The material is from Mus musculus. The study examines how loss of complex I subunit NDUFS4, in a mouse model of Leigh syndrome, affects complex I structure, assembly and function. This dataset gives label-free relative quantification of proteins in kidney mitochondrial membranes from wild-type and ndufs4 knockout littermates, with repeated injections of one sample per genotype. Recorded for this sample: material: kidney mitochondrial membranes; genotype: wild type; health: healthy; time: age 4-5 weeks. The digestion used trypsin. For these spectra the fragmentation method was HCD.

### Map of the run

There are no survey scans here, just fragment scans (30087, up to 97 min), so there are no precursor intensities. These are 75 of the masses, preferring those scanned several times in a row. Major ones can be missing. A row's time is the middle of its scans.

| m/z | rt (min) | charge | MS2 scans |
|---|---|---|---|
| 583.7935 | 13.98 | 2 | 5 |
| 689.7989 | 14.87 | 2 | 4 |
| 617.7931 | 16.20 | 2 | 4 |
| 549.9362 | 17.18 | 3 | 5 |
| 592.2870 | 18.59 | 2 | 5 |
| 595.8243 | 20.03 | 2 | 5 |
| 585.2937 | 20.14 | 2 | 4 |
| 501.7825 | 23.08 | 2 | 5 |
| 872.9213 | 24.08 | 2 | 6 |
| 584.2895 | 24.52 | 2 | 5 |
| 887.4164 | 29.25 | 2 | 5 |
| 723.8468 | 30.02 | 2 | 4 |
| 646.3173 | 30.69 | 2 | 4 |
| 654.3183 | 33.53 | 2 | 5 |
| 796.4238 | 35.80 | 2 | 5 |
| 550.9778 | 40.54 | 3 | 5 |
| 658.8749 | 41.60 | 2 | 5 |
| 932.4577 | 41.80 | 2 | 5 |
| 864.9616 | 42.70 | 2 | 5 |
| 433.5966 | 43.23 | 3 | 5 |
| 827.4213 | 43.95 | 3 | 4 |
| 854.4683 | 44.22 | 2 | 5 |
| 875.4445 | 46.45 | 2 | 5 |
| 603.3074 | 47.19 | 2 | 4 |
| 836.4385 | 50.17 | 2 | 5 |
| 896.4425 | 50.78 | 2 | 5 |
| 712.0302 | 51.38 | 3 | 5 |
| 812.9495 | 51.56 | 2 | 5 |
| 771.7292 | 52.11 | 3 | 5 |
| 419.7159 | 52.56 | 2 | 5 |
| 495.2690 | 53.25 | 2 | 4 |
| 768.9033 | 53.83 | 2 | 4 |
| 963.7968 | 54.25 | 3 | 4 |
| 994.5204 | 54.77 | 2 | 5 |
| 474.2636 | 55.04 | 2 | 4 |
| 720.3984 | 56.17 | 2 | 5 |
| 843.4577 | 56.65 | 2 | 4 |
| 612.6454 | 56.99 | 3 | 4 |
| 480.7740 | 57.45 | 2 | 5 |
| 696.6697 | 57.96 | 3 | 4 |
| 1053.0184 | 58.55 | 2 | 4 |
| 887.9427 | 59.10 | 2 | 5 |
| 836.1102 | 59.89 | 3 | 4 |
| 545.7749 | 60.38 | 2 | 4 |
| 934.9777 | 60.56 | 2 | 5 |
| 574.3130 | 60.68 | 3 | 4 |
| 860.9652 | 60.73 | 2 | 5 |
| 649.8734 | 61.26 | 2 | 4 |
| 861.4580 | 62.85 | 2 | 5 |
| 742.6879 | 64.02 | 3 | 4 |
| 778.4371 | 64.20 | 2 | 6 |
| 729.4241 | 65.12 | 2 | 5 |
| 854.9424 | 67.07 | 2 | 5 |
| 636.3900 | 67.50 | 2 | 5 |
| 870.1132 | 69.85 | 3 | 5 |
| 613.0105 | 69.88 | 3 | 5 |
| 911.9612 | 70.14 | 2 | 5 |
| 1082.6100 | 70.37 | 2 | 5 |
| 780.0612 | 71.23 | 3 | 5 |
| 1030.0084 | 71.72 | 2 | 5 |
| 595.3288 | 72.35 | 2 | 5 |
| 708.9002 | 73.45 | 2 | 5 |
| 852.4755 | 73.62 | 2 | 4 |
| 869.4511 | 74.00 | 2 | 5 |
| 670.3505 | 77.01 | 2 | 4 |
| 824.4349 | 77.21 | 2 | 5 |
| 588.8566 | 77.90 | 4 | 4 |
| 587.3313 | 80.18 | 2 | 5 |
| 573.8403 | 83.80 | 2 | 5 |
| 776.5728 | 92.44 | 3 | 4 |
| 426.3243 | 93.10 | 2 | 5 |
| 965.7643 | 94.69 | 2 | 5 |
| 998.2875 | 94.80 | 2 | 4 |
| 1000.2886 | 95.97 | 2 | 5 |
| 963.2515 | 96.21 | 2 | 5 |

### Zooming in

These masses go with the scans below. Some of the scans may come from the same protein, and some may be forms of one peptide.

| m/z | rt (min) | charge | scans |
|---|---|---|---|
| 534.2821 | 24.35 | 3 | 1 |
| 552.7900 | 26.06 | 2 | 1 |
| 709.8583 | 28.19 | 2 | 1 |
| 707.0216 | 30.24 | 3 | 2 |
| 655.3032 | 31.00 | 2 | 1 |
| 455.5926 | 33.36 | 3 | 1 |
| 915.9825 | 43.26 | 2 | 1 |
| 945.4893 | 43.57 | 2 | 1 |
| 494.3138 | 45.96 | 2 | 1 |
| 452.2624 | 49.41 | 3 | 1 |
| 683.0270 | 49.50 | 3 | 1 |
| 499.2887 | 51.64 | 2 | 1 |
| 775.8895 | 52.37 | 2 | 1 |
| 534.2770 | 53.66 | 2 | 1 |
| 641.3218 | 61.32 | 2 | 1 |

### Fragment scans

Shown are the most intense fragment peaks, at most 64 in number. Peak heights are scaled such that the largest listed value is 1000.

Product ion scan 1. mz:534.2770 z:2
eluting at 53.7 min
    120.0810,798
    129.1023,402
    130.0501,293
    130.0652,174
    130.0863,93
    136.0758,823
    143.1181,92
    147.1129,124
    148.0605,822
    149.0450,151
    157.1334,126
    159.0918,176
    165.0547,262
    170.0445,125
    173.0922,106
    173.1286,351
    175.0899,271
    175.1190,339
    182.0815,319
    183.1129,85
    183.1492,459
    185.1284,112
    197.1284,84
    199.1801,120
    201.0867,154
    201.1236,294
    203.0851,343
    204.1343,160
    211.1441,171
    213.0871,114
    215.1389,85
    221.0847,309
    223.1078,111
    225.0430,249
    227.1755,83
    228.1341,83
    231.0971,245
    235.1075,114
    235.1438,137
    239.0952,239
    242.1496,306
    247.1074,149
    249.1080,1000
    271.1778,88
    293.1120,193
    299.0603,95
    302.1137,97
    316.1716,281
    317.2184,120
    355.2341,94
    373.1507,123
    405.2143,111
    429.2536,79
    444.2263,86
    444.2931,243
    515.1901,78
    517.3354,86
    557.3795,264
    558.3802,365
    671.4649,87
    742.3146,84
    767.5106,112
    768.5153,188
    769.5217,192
Fragment assignments:
249.1080 → y2
136.0758 → immonium Y
148.0605 → y1
203.0851 → b2
130.0501 → y1-H2O
316.1716 → b3
175.0899 → a2
231.0971 → y2-H2O
405.2143 → int. LQY
355.2341 → int. ILQ
429.2536 → b4
Top candidate: MAILQYVTE
Chance of being right: 99%

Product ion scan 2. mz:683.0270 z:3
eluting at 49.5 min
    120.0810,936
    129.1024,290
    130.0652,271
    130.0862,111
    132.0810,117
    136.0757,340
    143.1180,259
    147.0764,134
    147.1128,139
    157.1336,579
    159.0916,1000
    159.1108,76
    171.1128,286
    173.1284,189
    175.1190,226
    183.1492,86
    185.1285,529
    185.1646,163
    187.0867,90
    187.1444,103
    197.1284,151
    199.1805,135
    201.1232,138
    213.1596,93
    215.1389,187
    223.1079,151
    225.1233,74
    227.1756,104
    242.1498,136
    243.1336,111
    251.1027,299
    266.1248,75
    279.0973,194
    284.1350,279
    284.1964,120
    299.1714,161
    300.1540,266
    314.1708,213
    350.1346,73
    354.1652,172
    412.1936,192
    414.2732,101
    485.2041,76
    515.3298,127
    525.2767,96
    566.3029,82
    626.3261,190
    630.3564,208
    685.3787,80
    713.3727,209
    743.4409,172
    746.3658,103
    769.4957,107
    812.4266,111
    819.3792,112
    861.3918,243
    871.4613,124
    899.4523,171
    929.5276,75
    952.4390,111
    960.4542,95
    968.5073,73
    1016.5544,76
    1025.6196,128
Fragment assignments:
157.1336 → a2
185.1285 → b2
284.1350 → y2
314.1708 → b3
412.1936 → y4
626.3261 → y6
147.0764 → y1
812.4266 → y8
525.2767 → y5
266.1248 → y2-H2O
968.5073 → y10
Top candidate: LAEIVGMHDLGVSVTLGAHQ
Chance of being right: 90%

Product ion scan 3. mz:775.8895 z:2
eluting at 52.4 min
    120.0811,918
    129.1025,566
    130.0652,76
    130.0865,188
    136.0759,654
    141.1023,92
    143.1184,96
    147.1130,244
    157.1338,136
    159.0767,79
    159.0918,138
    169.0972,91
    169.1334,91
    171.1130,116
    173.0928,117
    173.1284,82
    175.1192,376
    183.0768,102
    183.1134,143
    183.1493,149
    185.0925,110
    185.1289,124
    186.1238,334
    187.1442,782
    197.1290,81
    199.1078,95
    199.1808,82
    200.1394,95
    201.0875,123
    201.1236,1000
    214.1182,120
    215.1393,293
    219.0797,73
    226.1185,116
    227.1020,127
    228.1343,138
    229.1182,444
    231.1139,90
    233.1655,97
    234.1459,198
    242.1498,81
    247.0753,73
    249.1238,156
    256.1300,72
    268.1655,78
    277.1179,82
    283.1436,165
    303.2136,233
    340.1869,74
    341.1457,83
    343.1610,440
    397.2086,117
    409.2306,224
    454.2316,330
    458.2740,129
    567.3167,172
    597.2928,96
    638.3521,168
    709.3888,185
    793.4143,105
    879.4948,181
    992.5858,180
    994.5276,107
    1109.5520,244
Fragment assignments:
201.1236 → a2
136.0759 → immonium Y
129.1025 → y1-H2O
229.1182 → b2
343.1610 → b3
454.2316 → y4
147.1130 → y1
1109.5520 → y11
234.1459 → y2
130.0865 → y1-NH3
709.3888 → y7
879.4948 → y9
567.3167 → y5
638.3521 → y6
397.2086 → y3
994.5276 → y10
242.1498 → int. GLA
Top candidate: DLNVDDGLAALGYSK
Chance of being right: 99%

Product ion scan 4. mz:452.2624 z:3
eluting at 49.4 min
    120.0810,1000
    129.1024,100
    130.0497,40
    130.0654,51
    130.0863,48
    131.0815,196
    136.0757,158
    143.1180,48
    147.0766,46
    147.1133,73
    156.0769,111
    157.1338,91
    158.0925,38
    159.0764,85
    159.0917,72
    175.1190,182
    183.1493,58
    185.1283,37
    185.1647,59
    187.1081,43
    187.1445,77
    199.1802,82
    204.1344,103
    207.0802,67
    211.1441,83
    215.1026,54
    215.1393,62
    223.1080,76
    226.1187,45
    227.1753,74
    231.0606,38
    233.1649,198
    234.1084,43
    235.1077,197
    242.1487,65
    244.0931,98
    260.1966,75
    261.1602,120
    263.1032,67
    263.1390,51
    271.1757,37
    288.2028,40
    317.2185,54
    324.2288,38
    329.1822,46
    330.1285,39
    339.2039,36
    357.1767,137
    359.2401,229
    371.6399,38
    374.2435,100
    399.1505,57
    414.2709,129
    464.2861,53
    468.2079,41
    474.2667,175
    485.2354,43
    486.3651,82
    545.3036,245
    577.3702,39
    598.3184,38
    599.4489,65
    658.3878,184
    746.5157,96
Fragment assignments:
545.3036 → y5
359.2401 → y3
658.3878 → y6
175.1190 → y1
474.2667 → y4
357.1767 → b3
244.0931 → int. DAG
242.1487 → b2
464.2861 → y9^2
329.1822 → a3
485.2354 → b5
468.2079 → b5-NH3
288.2028 → y2
158.0925 → y1-NH3
598.3184 → b6
271.1757 → y2-NH3
Top candidate: IQDAGLVLADALR
Chance of being right: 99%

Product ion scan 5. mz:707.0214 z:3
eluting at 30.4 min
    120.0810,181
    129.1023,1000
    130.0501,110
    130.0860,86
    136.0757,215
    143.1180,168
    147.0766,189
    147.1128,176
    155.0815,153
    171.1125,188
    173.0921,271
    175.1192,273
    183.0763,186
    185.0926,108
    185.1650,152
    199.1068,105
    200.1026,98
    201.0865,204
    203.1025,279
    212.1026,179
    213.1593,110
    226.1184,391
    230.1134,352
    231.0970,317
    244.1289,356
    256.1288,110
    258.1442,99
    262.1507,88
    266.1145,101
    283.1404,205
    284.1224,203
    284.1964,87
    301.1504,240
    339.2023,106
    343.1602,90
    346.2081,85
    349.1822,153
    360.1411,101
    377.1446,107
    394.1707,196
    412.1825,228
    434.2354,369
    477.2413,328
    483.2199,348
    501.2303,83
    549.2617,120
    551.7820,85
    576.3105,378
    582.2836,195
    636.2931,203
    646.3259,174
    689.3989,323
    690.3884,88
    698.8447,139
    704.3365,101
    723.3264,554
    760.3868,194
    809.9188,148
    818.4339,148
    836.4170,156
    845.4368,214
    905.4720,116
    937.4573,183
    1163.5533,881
Fragment assignments:
1163.5533 → y11
723.3264 → y7
434.2354 → y4
483.2199 → b5-H2O
175.1192 → y1
173.0921 → a2
301.1504 → int. ATQ
412.1825 → b4-H2O
845.4368 → y16^2
283.1404 → int. ATQ-H2O
201.0865 → b2
284.1224 → b3-H2O
636.2931 → y6
582.2836 → y11^2
760.3868 → y14^2
183.0763 → b2-H2O
937.4573 → y9
646.3259 → y12^2
836.4170 → y8
809.9188 → y15^2
549.2617 → y5
284.1964 → int. AVL
501.2303 → b5
Top candidate: EATQAVLDKPETLSSDASTR
Chance of being right: 99%

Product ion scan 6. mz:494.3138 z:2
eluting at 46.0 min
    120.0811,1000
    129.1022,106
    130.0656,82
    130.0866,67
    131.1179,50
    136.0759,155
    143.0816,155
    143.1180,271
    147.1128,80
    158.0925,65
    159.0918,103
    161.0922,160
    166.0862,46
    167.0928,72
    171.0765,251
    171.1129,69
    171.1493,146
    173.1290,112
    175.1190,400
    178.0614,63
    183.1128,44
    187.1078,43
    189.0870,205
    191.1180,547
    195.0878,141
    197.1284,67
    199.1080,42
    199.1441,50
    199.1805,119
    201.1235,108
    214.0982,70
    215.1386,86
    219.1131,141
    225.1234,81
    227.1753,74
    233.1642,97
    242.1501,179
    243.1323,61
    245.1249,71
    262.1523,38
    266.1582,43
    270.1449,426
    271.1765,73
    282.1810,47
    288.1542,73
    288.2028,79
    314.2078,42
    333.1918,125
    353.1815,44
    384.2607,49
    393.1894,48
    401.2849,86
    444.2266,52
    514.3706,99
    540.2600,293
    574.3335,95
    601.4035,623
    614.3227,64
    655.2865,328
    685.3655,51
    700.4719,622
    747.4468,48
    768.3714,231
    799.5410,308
Fragment assignments:
601.4035 → y5
700.4719 → y6
270.1449 → b3-H2O
175.1190 → y1
799.5410 → y7
171.0765 → b2-H2O
189.0870 → b2
161.0922 → a2
514.3706 → y4
401.2849 → y3
288.2028 → y2
288.1542 → b3
271.1765 → y2-NH3
158.0925 → y1-NH3
384.2607 → y3-NH3
314.2078 → int. SLL
Top candidate: STVVSLLLR
Chance of being right: 99%

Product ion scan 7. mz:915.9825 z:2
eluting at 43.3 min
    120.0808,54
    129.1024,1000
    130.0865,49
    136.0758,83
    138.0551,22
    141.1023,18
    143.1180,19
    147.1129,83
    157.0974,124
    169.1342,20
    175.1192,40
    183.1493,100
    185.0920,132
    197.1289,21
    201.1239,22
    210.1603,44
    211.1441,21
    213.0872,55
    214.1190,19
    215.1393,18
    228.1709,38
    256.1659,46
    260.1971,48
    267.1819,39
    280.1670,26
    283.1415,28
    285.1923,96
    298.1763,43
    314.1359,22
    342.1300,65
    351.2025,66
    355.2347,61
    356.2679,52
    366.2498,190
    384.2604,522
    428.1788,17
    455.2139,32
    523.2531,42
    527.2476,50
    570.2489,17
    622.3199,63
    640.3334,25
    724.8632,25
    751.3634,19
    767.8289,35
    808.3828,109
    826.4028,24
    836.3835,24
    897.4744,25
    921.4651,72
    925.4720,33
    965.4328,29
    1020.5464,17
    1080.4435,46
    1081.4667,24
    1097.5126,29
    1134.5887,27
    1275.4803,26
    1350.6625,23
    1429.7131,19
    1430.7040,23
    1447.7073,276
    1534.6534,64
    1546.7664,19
Fragment assignments:
129.1024 → a2
384.2604 → b4
1447.7073 → y14
366.2498 → b4-H2O
185.0920 → int. PS
157.0974 → b2
808.3828 → y8
285.1923 → b3
147.1129 → y1
921.4651 → y9
351.2025 → y3
622.3199 → y6
120.0808 → immonium F
356.2679 → a4
527.2476 → int. PSENV
130.0865 → y1-NH3
523.2531 → y5
267.1819 → b3-H2O
228.1709 → int. VK
1134.5887 → y11
640.3334 → int. PSENVL
1350.6625 → y13
314.1359 → int. PSE
197.1289 → int. VP
169.1342 → int. VP-CO
751.3634 → y7
1546.7664 → y15
214.1190 → int. NV
428.1788 → int. PSEN
Top candidate: GVKVPSENVLGEVGDGFK
Chance of being right: 99%

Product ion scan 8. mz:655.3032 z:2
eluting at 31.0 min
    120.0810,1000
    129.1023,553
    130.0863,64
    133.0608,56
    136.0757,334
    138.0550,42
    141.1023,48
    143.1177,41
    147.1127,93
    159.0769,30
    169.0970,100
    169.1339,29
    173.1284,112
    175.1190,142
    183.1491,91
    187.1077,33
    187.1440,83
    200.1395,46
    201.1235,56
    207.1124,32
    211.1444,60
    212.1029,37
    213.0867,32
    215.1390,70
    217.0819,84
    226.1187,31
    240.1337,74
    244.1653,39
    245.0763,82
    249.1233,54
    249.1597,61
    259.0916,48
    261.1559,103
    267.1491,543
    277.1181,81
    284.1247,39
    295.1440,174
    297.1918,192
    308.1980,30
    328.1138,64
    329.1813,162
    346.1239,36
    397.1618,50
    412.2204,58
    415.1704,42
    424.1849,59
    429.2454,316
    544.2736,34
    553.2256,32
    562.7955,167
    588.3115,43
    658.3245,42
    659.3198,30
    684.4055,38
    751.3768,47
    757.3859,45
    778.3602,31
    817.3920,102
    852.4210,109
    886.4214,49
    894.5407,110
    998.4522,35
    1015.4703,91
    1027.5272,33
Fragment assignments:
120.0810 → immonium F
267.1491 → a2
429.2454 → y4
297.1918 → int. PAK
295.1440 → b2
261.1559 → y2
1015.4703 → y9
424.1849 → b3
412.2204 → y4-NH3
133.0608 → y1
886.4214 → y8
757.3859 → y7
284.1247 → int. DPA
998.4522 → y9-NH3
544.2736 → y5
553.2256 → b4
Top candidate: FFEEVNDPAKN
Chance of being right: 90%

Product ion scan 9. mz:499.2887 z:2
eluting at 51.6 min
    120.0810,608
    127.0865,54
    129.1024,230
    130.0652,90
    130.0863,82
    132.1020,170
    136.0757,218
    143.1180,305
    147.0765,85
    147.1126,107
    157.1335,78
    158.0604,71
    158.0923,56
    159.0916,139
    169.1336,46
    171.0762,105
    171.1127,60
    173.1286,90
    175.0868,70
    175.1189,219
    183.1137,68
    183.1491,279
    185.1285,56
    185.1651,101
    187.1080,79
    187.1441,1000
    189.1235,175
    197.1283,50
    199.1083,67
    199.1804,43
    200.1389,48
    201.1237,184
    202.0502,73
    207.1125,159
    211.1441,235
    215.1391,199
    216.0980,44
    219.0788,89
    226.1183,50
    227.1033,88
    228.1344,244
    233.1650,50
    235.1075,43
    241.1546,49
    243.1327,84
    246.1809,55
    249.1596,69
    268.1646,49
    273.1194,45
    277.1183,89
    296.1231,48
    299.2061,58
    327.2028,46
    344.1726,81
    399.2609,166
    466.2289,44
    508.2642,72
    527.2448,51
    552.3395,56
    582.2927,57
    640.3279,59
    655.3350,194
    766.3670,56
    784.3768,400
Fragment assignments:
228.1344 → b3
189.1235 → y2
132.1020 → y1
399.2609 → y4
171.1127 → y2-H2O
299.2061 → a4
582.2927 → b7-NH3
200.1389 → a3
327.2028 → b4
Top candidate: GGLVTGNPLGI
Chance of being right: 85%

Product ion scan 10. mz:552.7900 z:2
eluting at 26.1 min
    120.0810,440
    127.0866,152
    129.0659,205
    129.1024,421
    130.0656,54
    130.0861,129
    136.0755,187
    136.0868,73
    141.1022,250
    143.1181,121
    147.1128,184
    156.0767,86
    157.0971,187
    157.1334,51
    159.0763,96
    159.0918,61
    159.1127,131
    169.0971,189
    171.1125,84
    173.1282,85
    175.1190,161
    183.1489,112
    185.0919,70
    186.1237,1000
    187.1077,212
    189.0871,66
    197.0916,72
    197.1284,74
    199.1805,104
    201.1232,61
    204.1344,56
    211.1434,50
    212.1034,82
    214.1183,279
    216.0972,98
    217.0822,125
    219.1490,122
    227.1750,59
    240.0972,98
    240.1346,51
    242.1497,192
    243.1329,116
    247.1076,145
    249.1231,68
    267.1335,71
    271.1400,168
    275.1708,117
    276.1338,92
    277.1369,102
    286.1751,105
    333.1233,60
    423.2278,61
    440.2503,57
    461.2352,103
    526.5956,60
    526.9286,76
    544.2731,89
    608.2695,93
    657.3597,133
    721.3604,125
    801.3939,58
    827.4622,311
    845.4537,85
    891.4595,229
Fragment assignments:
186.1237 → a2
129.1024 → y1-H2O
827.4622 → y9-CH4SO
214.1183 → b2
891.4595 → y9
187.1077 → y2-NH3
147.1128 → y1
271.1400 → b3
657.3597 → y7-CH4SO
130.0861 → y1-NH3
721.3604 → y7
275.1708 → y3
461.2352 → y5
608.2695 → y6
544.2731 → precursor-NH3^2
197.0916 → b2-NH3
204.1344 → y2
Top candidate: NVGLLM[+15.9949]GEAGK
Chance of being right: 99%

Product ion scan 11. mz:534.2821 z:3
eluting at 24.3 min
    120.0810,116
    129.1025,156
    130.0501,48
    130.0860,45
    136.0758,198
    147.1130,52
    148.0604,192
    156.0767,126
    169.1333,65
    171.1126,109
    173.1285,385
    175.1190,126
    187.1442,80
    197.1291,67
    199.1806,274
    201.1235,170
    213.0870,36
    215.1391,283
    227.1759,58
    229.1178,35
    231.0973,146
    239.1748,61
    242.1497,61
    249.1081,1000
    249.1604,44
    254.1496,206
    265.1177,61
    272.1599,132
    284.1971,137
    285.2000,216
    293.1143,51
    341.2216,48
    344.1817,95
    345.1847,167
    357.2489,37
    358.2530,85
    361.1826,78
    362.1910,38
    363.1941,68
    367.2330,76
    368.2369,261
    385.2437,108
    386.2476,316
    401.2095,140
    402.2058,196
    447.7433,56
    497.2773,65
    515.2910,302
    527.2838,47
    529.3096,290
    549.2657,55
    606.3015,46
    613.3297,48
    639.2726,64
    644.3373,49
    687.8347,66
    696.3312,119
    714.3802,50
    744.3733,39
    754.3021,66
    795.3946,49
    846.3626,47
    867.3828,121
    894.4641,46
Fragment assignments:
529.3096 → y4
199.1806 → a2
136.0758 → immonium Y
129.1025 → y1-H2O
687.8347 → y11^2
227.1759 → b2
447.7433 → y7^2
147.1130 → y1
644.3373 → y5
130.0860 → y1-NH3
744.3733 → y12^2
Top candidate: ILYESTHLDPERK
Chance of being right: 99%

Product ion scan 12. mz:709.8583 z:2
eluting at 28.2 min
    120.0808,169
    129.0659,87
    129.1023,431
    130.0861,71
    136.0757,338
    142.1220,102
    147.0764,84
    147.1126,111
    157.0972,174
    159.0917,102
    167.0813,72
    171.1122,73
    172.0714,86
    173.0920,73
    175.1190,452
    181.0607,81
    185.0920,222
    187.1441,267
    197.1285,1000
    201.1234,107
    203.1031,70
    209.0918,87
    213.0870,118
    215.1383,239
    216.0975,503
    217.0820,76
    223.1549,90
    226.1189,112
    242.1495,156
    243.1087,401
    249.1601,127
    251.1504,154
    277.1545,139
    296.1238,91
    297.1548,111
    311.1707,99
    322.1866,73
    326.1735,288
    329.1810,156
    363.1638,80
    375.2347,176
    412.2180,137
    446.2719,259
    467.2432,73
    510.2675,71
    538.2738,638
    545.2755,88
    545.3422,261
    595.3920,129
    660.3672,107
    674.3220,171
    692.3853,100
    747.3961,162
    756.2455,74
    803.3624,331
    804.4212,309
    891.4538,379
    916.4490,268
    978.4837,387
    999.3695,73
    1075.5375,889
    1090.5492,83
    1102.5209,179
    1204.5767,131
Fragment assignments:
197.1285 → b2-H2O
1075.5375 → y11
538.2738 → y11^2
175.1190 → y1
978.4837 → y10
891.4538 → y9
804.4212 → y8
326.1735 → b3-H2O
187.1441 → a2
545.3422 → y5
446.2719 → y4
215.1383 → b2
185.0920 → int. PS
375.2347 → y3
157.0972 → int. PS-CO
747.3961 → y7
1204.5767 → y12
660.3672 → y6
201.1234 → int. SI
171.1122 → int. VA
167.0813 → int. PS-H2O
Top candidate: LTEPSSGSDVASIR
Chance of being right: 99%

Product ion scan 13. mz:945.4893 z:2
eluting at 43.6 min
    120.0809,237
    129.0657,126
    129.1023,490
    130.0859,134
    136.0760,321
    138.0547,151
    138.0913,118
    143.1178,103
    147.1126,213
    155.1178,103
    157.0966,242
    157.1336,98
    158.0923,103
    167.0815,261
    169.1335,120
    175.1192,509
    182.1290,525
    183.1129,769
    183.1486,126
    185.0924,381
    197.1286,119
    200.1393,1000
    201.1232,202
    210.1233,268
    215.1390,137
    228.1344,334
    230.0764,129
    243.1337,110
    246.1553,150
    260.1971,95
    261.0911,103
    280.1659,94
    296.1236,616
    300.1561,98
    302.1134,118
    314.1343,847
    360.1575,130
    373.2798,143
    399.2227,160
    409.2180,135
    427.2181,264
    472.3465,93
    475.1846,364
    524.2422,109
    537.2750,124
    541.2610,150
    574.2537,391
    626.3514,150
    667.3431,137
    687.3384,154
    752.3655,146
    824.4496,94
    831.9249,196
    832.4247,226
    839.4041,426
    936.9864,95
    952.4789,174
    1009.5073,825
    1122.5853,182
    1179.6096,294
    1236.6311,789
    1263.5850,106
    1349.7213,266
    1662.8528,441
Fragment assignments:
200.1393 → a2
314.1343 → int. PSE
1009.5073 → y9
1236.6311 → y12
183.1129 → int. LS-H2O
296.1236 → int. PSE-H2O
175.1192 → y1
1662.8528 → y16
839.4041 → y7
185.0924 → int. PS
228.1344 → b2
136.0760 → immonium Y
1179.6096 → y11
210.1233 → b2-H2O
1349.7213 → y13
427.2181 → int. PSEL
167.0815 → int. PS-H2O
157.0966 → int. PS-CO
832.4247 → y16^2 M+1
201.1232 → int. LS
831.9249 → y16^2
1122.5853 → y10
952.4789 → y8
246.1553 → y2
541.2610 → b5
752.3655 → y6
215.1390 → int. EL-CO
409.2180 → y3
537.2750 → y4
169.1335 → int. VP-CO
197.1286 → int. VP
243.1337 → int. EL
524.2422 → b5-NH3
158.0923 → y1-NH3
300.1561 → int. ELG
936.9864 → precursor-NH3^2
Top candidate: QVPSELGGLGLSNTQYAR
Chance of being right: 99%

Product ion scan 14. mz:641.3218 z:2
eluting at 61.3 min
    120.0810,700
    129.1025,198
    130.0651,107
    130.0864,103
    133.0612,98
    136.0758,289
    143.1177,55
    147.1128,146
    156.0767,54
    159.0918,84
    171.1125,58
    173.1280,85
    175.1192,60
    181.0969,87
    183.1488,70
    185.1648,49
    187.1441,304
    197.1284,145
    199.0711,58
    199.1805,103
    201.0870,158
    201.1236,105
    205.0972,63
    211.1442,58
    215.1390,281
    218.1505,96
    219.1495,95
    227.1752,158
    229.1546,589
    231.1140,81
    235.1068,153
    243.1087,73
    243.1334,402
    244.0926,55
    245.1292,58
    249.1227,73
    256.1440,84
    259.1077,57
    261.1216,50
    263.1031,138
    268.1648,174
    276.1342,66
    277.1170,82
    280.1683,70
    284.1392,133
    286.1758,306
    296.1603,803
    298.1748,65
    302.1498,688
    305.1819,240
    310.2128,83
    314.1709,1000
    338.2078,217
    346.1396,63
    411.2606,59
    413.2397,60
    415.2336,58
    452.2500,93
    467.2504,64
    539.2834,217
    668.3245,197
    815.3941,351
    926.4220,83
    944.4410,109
Fragment assignments:
120.0810 → immonium F
815.3941 → y7
305.1819 → y3
539.2834 → y5
338.2078 → b3
129.1025 → y1-H2O
668.3245 → y6
147.1128 → y1
197.1284 → a2
944.4410 → y8
201.1236 → y2-NH3
130.0864 → y1-NH3
218.1505 → y2
452.2500 → y4
310.2128 → a3
926.4220 → y8-H2O
467.2504 → b4
Top candidate: [-17.0265]-QLLEFESFSAK
Chance of being right: 99%

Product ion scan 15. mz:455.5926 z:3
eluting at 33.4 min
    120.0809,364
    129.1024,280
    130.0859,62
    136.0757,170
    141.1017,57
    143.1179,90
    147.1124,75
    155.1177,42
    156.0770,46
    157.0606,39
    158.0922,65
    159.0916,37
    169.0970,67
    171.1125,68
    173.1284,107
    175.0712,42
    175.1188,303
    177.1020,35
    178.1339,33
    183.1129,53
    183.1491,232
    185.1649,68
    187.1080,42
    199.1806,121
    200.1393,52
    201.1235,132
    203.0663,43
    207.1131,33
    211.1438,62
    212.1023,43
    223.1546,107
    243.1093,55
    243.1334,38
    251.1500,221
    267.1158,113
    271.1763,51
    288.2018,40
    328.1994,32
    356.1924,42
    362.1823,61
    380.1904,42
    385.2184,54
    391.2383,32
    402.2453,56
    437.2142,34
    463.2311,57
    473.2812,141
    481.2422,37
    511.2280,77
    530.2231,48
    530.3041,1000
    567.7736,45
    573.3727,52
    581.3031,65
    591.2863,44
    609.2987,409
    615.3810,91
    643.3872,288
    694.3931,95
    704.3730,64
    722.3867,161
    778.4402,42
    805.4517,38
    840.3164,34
Fragment assignments:
530.3041 → y5
609.2987 → b6
175.1188 → y1
643.3872 → y6
251.1500 → b2
722.3867 → b7
473.2812 → y4
223.1546 → a2
143.1179 → int. GI-CO
171.1125 → int. GI
158.0922 → y1-NH3
581.3031 → a6
704.3730 → b7-H2O
362.1823 → b3-H2O
463.2311 → b4-H2O
402.2453 → y3
243.1093 → int. GAN
385.2184 → y3-NH3
271.1763 → y2-NH3
591.2863 → b6-H2O
380.1904 → b3
356.1924 → int. LGAN
288.2018 → y2
243.1334 → int. LE
481.2422 → b4
Top candidate: HLETAGILGANIR
Chance of being right: 99%

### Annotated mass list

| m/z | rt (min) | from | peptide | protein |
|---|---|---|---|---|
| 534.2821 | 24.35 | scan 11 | ILYESTHLDPERK | Cox20 |
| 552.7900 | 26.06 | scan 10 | NVGLLM[+15.9949]GEAGK | Acadvl |
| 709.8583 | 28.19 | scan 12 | LTEPSSGSDVASIR | Acadvl |
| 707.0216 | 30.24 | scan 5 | EATQAVLDKPETLSSDASTR | Acadvl |
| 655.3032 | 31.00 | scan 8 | FFEEVNDPAKN | Acadvl |
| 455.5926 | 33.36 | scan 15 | HLETAGILGANIR | Adhfe1 |
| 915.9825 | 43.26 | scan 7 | GVKVPSENVLGEVGDGFK | Acadvl |
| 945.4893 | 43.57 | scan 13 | QVPSELGGLGLSNTQYAR | Acadvl |
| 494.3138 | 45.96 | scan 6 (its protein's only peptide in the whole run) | STVVSLLLR | Abcb10 (rests on one peptide) |
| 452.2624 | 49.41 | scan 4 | IQDAGLVLADALR | Adhfe1 |
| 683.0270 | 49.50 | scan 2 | LAEIVGMHDLGVSVTLGAHQ | Acadvl |
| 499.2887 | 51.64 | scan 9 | GGLVTGNPLGI | Acadvl |
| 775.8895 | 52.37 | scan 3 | DLNVDDGLAALGYSK | Adhfe1 |
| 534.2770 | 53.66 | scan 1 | MAILQYVTE | Acadvl |
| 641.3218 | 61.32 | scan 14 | [-17.0265]-QLLEFESFSAK | Decr2 |

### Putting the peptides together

- Scans 1, 2, 5, 7, 8, 9, 10, 12 and 13: 9 peptides of Very long-chain specific acyl-CoA dehydrogenase, mitochondrial (Acadvl, P50544). These scans cover residues 44-63, 113-123, 146-183, 217-230, 315-332, 387-395, 498-508 and 646-656 of its 656 residues.
- Scans 3, 4 and 15: 3 peptides of Hydroxyacid-oxoacid transhydrogenase, mitochondrial (Adhfe1, Q8R0N6). These scans cover residues 378-390, 394-406 and 411-425 of its 465 residues.